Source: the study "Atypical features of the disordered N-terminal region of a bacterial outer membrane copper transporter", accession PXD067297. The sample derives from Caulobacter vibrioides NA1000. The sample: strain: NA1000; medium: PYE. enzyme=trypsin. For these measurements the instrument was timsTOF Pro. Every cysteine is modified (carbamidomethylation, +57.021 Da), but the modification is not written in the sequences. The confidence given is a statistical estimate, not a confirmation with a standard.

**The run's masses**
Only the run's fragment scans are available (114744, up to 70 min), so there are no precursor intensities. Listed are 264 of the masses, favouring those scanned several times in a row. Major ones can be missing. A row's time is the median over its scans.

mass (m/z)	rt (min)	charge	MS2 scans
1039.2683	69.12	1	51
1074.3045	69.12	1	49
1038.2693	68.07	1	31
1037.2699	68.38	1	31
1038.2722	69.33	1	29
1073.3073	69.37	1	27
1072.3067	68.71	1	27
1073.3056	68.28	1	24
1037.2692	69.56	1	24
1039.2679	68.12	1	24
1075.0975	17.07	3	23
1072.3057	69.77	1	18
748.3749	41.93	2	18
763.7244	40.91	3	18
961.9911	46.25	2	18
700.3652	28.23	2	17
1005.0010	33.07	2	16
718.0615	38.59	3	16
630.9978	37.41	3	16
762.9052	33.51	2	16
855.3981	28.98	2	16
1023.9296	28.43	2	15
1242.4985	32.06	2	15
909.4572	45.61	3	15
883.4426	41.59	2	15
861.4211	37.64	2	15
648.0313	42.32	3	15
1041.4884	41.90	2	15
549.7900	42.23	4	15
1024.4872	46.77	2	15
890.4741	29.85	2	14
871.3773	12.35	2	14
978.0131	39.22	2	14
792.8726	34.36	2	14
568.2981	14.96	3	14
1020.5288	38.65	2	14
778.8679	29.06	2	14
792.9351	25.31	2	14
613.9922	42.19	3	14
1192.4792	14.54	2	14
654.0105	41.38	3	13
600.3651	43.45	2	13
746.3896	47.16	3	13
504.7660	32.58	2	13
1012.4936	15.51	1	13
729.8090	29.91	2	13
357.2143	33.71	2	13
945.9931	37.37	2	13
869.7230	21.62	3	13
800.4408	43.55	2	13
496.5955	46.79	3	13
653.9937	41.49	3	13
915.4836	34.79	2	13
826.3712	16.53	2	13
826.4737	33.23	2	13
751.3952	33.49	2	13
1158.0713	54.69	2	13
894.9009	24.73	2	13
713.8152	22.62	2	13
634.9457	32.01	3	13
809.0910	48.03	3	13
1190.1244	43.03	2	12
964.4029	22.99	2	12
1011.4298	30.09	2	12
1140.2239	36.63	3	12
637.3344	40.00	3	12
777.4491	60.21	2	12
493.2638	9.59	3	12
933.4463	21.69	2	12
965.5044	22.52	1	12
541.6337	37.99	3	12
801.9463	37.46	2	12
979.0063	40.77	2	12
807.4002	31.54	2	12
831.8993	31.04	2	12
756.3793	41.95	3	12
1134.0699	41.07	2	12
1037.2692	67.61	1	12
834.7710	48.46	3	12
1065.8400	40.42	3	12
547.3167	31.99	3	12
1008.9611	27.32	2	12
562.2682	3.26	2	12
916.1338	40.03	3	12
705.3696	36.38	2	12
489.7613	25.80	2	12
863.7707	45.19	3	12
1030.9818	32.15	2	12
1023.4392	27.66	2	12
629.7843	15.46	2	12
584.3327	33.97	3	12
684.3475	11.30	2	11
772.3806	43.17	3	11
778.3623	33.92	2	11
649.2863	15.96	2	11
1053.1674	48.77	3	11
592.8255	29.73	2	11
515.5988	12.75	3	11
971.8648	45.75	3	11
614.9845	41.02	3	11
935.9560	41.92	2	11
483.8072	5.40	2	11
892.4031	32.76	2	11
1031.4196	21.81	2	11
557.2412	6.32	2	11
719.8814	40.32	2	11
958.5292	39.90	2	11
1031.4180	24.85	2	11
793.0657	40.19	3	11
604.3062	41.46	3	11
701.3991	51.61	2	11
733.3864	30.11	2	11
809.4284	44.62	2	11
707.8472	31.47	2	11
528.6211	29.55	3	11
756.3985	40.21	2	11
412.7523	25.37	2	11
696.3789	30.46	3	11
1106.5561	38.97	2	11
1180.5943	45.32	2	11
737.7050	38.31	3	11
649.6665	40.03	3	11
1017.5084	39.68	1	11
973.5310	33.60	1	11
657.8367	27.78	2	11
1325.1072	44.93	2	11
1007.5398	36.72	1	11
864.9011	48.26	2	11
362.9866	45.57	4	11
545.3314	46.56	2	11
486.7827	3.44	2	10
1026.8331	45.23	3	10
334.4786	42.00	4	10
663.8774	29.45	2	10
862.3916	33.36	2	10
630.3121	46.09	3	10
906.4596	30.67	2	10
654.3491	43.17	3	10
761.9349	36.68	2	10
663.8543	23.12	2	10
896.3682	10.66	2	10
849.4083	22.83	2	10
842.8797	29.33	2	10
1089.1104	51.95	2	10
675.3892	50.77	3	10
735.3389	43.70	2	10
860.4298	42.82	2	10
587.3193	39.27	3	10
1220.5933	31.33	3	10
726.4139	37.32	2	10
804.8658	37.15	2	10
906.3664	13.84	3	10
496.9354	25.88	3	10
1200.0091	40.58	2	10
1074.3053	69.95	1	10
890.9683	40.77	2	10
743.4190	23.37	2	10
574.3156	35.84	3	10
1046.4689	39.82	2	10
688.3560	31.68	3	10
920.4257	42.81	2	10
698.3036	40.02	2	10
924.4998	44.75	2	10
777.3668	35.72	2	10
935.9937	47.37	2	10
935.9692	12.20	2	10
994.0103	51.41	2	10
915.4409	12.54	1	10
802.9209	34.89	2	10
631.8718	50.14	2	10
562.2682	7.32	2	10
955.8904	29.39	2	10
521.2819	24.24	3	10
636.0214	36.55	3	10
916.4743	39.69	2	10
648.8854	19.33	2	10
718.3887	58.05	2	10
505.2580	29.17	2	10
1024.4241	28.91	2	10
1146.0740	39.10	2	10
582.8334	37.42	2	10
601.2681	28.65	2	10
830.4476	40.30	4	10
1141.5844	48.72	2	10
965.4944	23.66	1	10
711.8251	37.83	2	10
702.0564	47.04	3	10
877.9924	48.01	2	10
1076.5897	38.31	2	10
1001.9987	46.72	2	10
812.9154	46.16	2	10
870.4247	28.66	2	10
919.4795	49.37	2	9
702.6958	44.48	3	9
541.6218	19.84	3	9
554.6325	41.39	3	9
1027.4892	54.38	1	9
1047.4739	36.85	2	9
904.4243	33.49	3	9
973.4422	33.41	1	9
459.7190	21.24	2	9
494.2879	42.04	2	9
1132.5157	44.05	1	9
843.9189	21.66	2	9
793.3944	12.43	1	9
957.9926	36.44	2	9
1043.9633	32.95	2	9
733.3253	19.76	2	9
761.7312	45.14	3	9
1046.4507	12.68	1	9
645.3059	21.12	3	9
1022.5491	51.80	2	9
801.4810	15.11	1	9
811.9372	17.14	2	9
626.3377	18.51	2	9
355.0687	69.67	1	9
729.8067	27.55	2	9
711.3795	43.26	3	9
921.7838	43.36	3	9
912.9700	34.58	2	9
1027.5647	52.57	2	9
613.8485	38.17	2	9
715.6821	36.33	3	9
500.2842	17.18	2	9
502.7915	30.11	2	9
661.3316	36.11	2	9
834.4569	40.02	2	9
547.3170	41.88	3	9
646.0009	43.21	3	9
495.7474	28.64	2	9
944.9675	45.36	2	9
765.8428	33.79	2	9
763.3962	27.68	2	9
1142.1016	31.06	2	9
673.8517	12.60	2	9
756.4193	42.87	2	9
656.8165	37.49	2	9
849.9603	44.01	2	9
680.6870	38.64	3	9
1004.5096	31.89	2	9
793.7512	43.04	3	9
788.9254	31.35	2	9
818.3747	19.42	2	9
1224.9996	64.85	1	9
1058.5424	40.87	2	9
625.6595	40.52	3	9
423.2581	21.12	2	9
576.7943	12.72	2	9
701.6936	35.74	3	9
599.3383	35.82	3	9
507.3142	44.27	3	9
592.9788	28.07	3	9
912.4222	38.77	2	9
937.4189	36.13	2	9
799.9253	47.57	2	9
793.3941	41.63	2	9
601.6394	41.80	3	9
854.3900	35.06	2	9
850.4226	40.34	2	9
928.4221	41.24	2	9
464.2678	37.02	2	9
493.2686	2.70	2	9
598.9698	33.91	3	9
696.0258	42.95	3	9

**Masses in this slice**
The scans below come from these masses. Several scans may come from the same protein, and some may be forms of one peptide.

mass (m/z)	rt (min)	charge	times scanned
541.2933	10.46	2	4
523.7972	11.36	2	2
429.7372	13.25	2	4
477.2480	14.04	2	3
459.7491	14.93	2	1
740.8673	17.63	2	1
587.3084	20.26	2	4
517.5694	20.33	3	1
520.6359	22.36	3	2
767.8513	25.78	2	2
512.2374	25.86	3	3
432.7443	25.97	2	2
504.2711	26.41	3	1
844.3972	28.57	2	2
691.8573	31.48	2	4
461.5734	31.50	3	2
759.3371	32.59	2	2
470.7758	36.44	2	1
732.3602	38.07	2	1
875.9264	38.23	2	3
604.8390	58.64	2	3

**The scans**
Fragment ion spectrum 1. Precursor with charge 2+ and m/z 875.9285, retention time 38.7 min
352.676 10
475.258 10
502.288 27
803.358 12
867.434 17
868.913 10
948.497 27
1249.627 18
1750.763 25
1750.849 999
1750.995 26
Best candidate: MLQESVDALFDNGRR, 60%
Labelled peaks:
502.288: y4
948.497: y8
1249.627: y11
803.358: b7
867.434: p-NH3++
1750.849: p

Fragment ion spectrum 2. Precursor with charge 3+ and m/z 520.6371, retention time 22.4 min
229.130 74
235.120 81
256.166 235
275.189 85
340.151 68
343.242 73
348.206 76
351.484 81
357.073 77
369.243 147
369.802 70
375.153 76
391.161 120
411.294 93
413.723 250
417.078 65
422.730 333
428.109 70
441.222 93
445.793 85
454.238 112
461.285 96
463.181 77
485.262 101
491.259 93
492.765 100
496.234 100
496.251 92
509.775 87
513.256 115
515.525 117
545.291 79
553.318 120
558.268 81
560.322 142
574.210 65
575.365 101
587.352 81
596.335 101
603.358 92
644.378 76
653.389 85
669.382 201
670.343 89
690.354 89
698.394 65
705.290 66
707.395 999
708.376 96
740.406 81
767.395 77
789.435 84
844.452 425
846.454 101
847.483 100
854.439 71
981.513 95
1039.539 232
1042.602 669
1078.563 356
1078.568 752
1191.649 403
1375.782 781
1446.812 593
Best candidate: IAALLPHHPQIGHR, 99%
Labelled peaks:
707.395: y6
844.452: y7
422.730: y7++
981.513: y8
491.259: y8++
1078.563: y9
1191.649: y10
596.335: y10++
1375.782: y12
1446.812: y13
256.166: b3
587.352: b11-H2O++
235.120: internal-PH
348.206: internal-LPH
461.285: internal-LLPH
485.262: internal-LPHH

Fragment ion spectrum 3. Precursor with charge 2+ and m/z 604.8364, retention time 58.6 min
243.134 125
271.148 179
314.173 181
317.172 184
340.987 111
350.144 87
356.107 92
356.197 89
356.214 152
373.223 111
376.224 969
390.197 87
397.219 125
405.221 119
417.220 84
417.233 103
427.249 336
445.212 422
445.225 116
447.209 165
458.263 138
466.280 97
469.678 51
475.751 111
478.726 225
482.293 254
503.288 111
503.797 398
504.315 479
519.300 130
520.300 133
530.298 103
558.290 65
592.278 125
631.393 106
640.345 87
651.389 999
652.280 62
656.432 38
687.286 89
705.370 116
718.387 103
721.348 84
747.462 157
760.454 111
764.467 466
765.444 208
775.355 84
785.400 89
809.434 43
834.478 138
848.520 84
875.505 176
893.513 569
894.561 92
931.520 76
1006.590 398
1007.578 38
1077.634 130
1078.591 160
Best candidate: MALELFKPFI, 99%
Labelled peaks:
376.224: y3
504.315: y4
651.389: y5
764.467: y6
893.513: y7
1006.590: y8
503.797: y8++
1077.634: y9
445.212: b4
558.290: b5
705.370: b6
417.233: b7++
875.505: y7-H2O
530.298: b9-H2O++
243.134: internal-LE
314.173: internal-ALE
373.223: internal-FKP
503.288: internal-LELF

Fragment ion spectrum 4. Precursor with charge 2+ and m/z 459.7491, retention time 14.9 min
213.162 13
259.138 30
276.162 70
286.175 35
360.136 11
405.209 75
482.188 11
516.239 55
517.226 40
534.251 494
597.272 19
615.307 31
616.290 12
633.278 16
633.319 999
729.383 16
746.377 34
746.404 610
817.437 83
Best candidate: TAIVEETR, 99%
Labelled peaks:
405.209: y3
534.251: y4
633.319: y5
746.404: y6
817.437: y7
286.175: b3
259.138: y2-NH3
516.239: y4-H2O
517.226: y4-NH3
615.307: y5-H2O
616.290: y5-NH3
729.383: y6-NH3
360.136: internal-EET

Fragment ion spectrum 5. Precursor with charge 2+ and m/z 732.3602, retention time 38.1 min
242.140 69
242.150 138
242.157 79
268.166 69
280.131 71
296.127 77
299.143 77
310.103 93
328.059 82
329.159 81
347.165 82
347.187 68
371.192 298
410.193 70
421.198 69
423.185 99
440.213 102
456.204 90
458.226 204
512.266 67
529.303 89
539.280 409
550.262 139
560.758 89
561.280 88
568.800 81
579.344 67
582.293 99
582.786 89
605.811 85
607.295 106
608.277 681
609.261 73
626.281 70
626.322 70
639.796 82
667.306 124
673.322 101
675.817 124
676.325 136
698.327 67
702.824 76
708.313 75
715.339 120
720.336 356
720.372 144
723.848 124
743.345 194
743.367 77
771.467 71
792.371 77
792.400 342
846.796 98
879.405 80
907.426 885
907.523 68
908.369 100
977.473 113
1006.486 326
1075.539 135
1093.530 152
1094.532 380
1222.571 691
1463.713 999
Best candidate: LQESVDALFDNGR, 99%
Labelled peaks:
608.277: y5
792.400: y7
907.426: y8
1006.486: y9
1093.530: y10
1222.571: y11
675.817: y12++
242.150: b2
371.192: b3
458.226: b4
329.159: y3-NH3
667.306: y12-NH3++
440.213: b4-H2O
539.280: b5-H2O
723.848: p-NH3++
1463.713: p

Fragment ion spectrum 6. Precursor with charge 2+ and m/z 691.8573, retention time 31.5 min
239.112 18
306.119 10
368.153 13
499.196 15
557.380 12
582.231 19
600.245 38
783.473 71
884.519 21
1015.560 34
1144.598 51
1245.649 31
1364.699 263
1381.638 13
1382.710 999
Best candidate: HTEMTPEGVLLR, 99%
Labelled peaks:
557.380: y5
783.473: y7
884.519: y8
1015.560: y9
1144.598: y10
1245.649: y11
239.112: b2
368.153: b3
499.196: b4
600.245: b5
582.231: b5-H2O
1382.710: p

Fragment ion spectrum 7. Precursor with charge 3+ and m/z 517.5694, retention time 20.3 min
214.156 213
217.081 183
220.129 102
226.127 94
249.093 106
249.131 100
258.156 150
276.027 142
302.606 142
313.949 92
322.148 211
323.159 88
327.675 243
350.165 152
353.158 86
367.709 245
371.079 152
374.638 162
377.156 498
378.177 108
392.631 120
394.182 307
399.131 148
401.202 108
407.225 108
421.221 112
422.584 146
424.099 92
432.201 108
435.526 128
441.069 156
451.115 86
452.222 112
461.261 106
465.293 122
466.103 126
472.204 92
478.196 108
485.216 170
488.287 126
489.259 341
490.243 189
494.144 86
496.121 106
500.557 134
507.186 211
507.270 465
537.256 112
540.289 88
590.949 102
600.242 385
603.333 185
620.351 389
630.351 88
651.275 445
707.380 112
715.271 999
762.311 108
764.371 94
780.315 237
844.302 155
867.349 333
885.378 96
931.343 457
Best candidate: QHQLLSEDDYM(+15.99)R, 99%
Labelled peaks:
485.216: y3
600.242: y4
715.271: y5
931.343: y7
394.182: b3
507.270: b4
620.351: b5
707.380: b6
258.156: y2-CH4SO
421.221: y3-CH4SO
651.275: y5-CH4SO
780.315: y6-CH4SO
867.349: y7-CH4SO
377.156: b3-NH3
489.259: b4-H2O
490.243: b4-NH3

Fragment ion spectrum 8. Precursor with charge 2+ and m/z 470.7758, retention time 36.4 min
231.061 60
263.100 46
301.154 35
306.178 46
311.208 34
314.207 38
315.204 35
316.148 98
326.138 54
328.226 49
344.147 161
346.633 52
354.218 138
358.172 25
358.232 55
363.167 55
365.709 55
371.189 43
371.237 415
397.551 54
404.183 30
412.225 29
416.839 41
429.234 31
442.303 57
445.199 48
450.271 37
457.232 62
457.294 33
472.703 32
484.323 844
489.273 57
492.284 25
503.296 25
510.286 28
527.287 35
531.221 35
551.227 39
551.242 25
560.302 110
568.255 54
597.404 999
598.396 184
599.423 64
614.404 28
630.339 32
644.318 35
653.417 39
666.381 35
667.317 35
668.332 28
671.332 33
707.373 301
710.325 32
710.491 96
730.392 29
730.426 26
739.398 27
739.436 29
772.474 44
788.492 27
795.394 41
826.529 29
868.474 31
Best candidate: DDIIIPVR, 99%
Labelled peaks:
371.237: y3
484.323: y4
597.404: y5
710.491: y6
231.061: b2
344.147: b3
457.232: b4
354.218: y3-NH3
326.138: b3-H2O
316.148: a3
429.234: a4

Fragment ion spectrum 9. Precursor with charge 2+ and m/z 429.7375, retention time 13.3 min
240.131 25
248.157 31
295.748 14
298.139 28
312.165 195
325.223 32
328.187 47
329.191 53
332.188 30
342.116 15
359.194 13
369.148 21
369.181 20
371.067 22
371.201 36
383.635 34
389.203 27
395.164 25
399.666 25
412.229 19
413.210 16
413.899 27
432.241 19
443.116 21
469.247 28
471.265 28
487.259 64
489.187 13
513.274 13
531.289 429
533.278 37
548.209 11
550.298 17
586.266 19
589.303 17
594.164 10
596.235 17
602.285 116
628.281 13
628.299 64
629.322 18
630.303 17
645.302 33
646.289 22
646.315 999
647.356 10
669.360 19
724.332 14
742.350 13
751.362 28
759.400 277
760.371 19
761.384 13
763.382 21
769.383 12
Best candidate: VIDTTPGR, 99%
Labelled peaks:
329.191: y3
531.289: y5
646.315: y6
759.400: y7
328.187: b3
312.165: y3-NH3
412.229: y4-H2O
413.210: y4-NH3
513.274: y5-H2O
628.299: y6-H2O
371.201: y7-H2O++

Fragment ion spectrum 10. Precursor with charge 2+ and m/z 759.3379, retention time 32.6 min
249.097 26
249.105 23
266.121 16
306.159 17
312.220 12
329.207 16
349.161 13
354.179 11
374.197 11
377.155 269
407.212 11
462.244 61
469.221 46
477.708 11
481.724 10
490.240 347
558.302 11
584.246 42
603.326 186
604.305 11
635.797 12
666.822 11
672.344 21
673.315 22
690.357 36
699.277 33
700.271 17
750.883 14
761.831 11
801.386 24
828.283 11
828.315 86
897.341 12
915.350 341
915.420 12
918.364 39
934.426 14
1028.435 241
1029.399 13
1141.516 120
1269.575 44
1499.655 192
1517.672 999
Best candidate: (-17.03)-QHQLLSEDDYMR, 99%
Labelled peaks:
306.159: y2
469.221: y3
584.246: y4
699.277: y5
828.315: y6
915.350: y7
1028.435: y8
1141.516: y9
1269.575: y10
249.097: b2
377.155: b3
490.240: b4
603.326: b5
690.357: b6
934.426: b8
897.341: y7-H2O
672.344: b6-H2O
801.386: b7-H2O
349.161: a3
462.244: a4
1517.672: p

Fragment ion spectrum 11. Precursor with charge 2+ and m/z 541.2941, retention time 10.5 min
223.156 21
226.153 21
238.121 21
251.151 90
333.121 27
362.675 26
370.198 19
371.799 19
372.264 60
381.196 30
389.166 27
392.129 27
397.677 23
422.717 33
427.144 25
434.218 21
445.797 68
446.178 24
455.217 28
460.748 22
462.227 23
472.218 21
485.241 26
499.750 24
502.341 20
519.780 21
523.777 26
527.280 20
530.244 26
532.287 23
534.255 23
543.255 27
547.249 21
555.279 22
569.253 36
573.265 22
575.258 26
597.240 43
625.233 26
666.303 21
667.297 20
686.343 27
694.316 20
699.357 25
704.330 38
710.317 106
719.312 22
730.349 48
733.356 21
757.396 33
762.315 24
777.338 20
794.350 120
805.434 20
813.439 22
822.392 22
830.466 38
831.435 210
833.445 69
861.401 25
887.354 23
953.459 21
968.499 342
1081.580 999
Best candidate: LHECGLPKK, 95%
Labelled peaks:
372.264: y3
831.435: y7
968.499: y8
251.151: b2
597.240: b5
710.317: b6
813.439: y7-H2O
223.156: a2
569.253: a5
532.287: p-H2O++
1081.580: p

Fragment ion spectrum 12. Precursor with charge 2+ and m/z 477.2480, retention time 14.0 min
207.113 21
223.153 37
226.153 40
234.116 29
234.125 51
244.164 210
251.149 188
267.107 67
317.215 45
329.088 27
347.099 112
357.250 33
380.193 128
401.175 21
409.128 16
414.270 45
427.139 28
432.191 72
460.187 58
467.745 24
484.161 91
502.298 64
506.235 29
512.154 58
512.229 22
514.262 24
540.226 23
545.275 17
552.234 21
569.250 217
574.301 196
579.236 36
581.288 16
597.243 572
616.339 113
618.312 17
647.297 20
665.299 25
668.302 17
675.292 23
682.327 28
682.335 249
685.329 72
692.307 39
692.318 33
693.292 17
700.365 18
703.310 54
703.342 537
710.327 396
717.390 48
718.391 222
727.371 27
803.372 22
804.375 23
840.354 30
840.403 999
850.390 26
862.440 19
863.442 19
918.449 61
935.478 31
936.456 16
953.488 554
Against scan 11, this peptide measures about 128.09 Da lighter. Shared peaks include scan 11's b2, b5 and b6. Moved by the same mass: scan 11's y3 to 244.164 (y2 here), y7 to 703.342 (y6 here), y8 to 840.403 (y7 here).
Best candidate: LHECGLPK, 99%
Labelled peaks:
244.164: y2
357.250: y3
414.270: y4
574.301: y5
703.342: y6
840.403: y7
251.149: b2
380.193: b3
540.226: b4
597.243: b5
710.327: b6
226.153: y2-H2O
685.329: y6-H2O
579.236: b5-H2O
692.318: b6-H2O
223.153: a2
512.229: a4
569.250: a5
682.335: a6
953.488: p
267.107: internal-HE
329.088: internal-ECG-H2O
347.099: internal-ECG
409.128: internal-HEC-H2O
427.139: internal-HEC
460.187: internal-ECGL
484.161: internal-HECG

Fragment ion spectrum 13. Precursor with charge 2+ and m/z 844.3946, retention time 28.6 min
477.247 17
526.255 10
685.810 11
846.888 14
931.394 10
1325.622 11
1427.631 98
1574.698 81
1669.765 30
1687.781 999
Best candidate: IFGPTKDYECLCGK, 90%
Labelled peaks:
477.247: y4
685.810: y11++
1427.631: y12
1574.698: y13
526.255: b9++
1687.781: p

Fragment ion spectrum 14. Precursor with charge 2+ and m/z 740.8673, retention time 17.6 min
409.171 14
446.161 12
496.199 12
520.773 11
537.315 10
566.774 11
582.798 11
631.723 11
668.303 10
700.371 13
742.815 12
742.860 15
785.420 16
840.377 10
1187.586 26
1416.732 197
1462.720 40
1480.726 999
Best candidate: LREELSGTVSDM(+15.99)K, 90%
Labelled peaks:
409.171: y3
496.199: y4
840.377: y8
785.420: b7
1187.586: b11
1480.726: p

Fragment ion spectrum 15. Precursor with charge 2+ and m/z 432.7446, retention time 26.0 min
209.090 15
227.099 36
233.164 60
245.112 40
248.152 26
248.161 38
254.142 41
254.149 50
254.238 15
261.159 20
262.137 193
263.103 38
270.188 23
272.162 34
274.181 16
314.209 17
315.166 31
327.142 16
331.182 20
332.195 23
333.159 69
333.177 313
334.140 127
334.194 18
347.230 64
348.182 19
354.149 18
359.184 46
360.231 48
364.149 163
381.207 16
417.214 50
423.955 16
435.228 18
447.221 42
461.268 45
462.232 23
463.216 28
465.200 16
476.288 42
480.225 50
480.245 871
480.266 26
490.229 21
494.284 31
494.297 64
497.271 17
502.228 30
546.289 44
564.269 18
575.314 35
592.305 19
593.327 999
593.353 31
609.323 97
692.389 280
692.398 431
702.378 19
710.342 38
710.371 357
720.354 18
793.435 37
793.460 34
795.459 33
Best candidate: ATVIFADK, 99%
Labelled peaks:
262.137: y2
333.177: y3
480.245: y4
593.327: y5
692.398: y6
793.435: y7
272.162: b3
245.112: y2-NH3
315.166: y3-H2O
462.232: y4-H2O
463.216: y4-NH3
575.314: y5-H2O
254.149: b3-H2O
233.164: internal-IF-CO
261.159: internal-IF
314.209: internal-TVI
332.195: internal-IFA
334.140: internal-FAD
447.221: internal-IFAD

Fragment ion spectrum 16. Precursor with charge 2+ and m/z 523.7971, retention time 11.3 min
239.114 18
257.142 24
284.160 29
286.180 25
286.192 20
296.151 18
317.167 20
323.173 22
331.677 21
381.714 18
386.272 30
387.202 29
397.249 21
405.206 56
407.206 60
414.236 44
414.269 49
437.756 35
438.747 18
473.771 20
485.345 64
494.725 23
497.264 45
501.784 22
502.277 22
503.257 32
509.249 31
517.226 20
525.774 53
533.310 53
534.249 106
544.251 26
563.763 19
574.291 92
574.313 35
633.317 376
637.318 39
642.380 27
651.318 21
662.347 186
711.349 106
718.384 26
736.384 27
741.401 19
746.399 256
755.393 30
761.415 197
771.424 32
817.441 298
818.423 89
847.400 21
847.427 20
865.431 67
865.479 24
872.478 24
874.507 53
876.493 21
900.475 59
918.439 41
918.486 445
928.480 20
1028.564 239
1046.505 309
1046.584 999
Compared with scan 4, the neutral mass is about 128.10 Da heavier. Recurring here: that scan's y3, y4, y5, y6 and y7. Moved by the same mass: scan 4's b3 to 414.269 (b4 here).
Best candidate: KTAIVEETR, 99%
Labelled peaks:
405.206: y3
534.249: y4
633.317: y5
317.167: y5++
746.399: y6
817.441: y7
918.486: y8
414.269: b4
642.380: b6
771.424: b7
872.478: b8
387.202: y3-H2O
517.226: y4-NH3
900.475: y8-H2O
284.160: b3-NH3
397.249: b4-NH3
386.272: a4
1046.584: p
Probably mixed in: SFTHAADAAR, 2+, precursor 523.75. Ions: y5 503.257, b5 544.251, y6 574.291, y7 711.349

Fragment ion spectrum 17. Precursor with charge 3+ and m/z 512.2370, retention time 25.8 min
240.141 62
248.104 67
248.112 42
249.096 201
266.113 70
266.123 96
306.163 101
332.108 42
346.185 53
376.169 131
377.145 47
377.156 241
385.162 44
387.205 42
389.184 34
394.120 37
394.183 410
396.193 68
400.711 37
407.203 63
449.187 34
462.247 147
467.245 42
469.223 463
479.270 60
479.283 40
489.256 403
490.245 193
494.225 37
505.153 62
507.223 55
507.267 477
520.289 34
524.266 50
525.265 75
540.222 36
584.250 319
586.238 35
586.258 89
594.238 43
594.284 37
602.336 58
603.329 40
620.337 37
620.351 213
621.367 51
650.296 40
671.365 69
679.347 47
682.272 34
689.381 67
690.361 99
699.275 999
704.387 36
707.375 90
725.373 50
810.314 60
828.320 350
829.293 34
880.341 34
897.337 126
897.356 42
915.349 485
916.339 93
Compared with scan 7, the neutral mass is about 16.00 Da lighter. The peaks in common include that scan's b3, b4 and b5. Moved by the same mass: that scan's y3 to 469.223, y4 to 584.250, y5 to 699.275, y7 to 915.349.
Best candidate: QHQLLSEDDYMR, 99%
Labelled peaks:
306.163: y2
469.223: y3
584.250: y4
699.275: y5
828.320: y6
915.349: y7
266.123: b2
394.183: b3
507.267: b4
620.351: b5
810.314: y6-H2O
897.337: y7-H2O
248.112: b2-H2O
249.096: b2-NH3
376.169: b3-H2O
377.156: b3-NH3
489.256: b4-H2O
490.245: b4-NH3
602.336: b5-H2O
603.329: b5-NH3
690.361: b6-NH3
479.270: a4
332.108: internal-SED

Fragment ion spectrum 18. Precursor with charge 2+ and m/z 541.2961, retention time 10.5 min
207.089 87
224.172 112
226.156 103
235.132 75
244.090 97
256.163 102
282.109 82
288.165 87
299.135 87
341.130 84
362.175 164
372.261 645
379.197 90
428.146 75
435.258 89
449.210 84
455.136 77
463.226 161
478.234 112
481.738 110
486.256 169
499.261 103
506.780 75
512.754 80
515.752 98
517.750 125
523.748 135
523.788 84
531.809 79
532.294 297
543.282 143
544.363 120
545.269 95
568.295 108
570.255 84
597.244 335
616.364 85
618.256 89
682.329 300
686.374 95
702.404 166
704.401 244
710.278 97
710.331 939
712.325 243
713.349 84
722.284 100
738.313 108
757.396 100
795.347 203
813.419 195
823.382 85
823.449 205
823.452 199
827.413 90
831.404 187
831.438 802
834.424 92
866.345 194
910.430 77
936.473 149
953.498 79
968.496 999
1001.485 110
Same precursor as scan 11 and at about the same time. Recurring here: scan 11's b5, b6, y3, y7 and y8.
Best candidate: LHECGLPKK, 99%
Labelled peaks:
372.261: y3
702.404: y6
831.438: y7
968.496: y8
597.244: b5
710.331: b6
813.419: y7-H2O
532.294: p-H2O++

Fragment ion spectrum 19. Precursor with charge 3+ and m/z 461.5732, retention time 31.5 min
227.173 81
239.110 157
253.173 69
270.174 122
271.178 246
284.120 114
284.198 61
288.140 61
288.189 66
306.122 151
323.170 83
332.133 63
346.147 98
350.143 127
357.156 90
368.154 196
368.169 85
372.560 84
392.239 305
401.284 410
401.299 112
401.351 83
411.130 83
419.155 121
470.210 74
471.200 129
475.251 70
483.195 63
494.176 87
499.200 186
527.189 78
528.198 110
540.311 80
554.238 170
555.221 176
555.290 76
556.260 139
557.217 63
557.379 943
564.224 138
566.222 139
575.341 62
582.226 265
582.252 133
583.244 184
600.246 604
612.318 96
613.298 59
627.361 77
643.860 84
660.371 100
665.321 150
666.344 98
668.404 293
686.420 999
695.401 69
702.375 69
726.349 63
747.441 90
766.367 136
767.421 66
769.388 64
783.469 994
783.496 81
Same neutral mass as scan 6, at another charge and at about the same time. Recurring here: that scan's b2, b3, b4, b5, y5 and y7.
Best candidate: HTEMTPEGVLLR, 99%
Labelled peaks:
401.284: y3
557.379: y5
686.420: y6
783.469: y7
392.239: y7++
239.110: b2
368.154: b3
499.200: b4
600.246: b5
271.178: y2-NH3
668.404: y6-H2O
350.143: b3-H2O
582.226: b5-H2O
471.200: a4
227.173: internal-LL

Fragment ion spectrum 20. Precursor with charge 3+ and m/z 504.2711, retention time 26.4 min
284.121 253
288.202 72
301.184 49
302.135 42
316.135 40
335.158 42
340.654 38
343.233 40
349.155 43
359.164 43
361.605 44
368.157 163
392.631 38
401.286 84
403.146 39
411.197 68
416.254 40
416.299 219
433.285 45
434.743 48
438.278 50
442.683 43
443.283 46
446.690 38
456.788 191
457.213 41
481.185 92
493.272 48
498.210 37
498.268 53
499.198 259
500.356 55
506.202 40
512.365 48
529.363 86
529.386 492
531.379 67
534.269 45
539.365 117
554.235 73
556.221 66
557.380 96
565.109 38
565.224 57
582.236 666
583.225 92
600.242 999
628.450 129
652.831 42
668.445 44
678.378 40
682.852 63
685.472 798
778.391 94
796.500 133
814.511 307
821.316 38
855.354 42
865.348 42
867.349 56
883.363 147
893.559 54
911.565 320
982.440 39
Compared with scan 6, the neutral mass is about 128.09 Da heavier. Recurring here: that scan's b3, b4 and b5. Moved by the same mass: that scan's y5 to 685.472 (y6 here), y7 to 911.565 (y8 here).
Best candidate: HTEMTPEGVLLRK, 99%
Labelled peaks:
416.299: y3
529.386: y4
628.450: y5
685.472: y6
343.233: y6++
814.511: y7
911.565: y8
368.157: b3
499.198: b4
600.242: b5
349.155: b6++
883.363: b8
982.440: b9
682.852: b12++
512.365: y4-NH3
668.445: y6-NH3
796.500: y7-H2O
893.559: y8-H2O
678.378: y12-H2O++
481.185: b4-H2O
582.236: b5-H2O
865.348: b8-H2O
498.268: p-H2O+++

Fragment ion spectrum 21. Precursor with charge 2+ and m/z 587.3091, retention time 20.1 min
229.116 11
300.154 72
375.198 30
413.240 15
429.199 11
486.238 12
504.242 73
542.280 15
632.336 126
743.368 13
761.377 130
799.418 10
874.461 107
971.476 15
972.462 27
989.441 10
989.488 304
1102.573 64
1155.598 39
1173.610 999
Best candidate: AIDLEKEAER, 99%
Labelled peaks:
375.198: y3
504.242: y4
632.336: y5
761.377: y6
874.461: y7
989.488: y8
1102.573: y9
300.154: b3
413.240: b4
542.280: b5
799.418: b7
743.368: y6-H2O
971.476: y8-H2O
972.462: y8-NH3
1173.610: p
229.116: internal-ID

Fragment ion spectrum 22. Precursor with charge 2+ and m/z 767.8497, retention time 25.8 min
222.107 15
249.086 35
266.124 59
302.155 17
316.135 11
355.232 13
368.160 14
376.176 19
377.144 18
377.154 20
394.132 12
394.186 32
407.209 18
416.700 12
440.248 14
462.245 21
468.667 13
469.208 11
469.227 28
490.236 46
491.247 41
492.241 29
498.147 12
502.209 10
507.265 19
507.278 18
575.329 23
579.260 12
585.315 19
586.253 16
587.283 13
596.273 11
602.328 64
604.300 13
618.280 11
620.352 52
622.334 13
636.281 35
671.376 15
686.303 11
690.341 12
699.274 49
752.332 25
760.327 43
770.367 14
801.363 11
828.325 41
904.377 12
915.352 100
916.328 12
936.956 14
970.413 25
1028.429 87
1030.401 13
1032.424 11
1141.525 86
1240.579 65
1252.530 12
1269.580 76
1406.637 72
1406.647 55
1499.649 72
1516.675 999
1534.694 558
Same neutral mass as scan 17, at another charge and at about the same time. Shared peaks include that scan's b2, b3, b4, b5, y3, y5, y6 and y7.
Best candidate: QHQLLSEDDYMR, 99%
Labelled peaks:
469.227: y3
699.274: y5
828.325: y6
915.352: y7
1028.429: y8
1141.525: y9
1269.580: y10
1406.637: y11
266.124: b2
394.186: b3
507.265: b4
620.352: b5
1252.530: y10-NH3
376.176: b3-H2O
377.154: b3-NH3
490.236: b4-NH3
1534.694: p
355.232: internal-QLL

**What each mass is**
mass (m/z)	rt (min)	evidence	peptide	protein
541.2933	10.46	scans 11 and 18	LHECGLPKK	rpoC
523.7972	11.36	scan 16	KTAIVEETR	rpoC
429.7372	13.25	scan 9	VIDTTPGR	rpoC
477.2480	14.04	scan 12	LHECGLPK	rpoC
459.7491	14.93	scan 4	TAIVEETR	rpoC
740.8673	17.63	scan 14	LREELSGTVSDM(+15.99)K	rpoC
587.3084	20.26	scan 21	AIDLEKEAER	rpoC
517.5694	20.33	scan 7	QHQLLSEDDYM(+15.99)R	rpoC
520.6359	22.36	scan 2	IAALLPHHPQIGHR	rpoC
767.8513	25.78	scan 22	QHQLLSEDDYMR	rpoC
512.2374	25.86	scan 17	QHQLLSEDDYMR	rpoC
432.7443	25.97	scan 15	ATVIFADK	rpoC
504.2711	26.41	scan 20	HTEMTPEGVLLRK	rpoC
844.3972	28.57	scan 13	IFGPTKDYECLCGK	rpoC
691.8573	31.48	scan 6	HTEMTPEGVLLR	rpoC
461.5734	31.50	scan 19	HTEMTPEGVLLR	rpoC
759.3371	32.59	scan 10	(-17.03)-QHQLLSEDDYMR	rpoC
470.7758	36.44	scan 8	DDIIIPVR	rpoC
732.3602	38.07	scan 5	LQESVDALFDNGR	rpoC
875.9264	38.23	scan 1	MLQESVDALFDNGRR (uncertain)	rpoC, if the peptide is right
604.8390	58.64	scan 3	MALELFKPFI	rpoC

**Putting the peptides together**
- Scans 2, 3, 4, 5, 6, 7, 8, 9, 10, 11, 12, 13, 14, 15, 16, 17, 18, 19, 20, 21 and 22: 16 peptides of DNA-directed RNA polymerase subunit beta' (rpoC, Q9AAU1). These scans cover residues 62-75, 157-168, 193-215, 301-313, 365-383, 554-574, 577-590, 616-623 and 642-658 of its 1396 residues. Scan 1 may belong here too.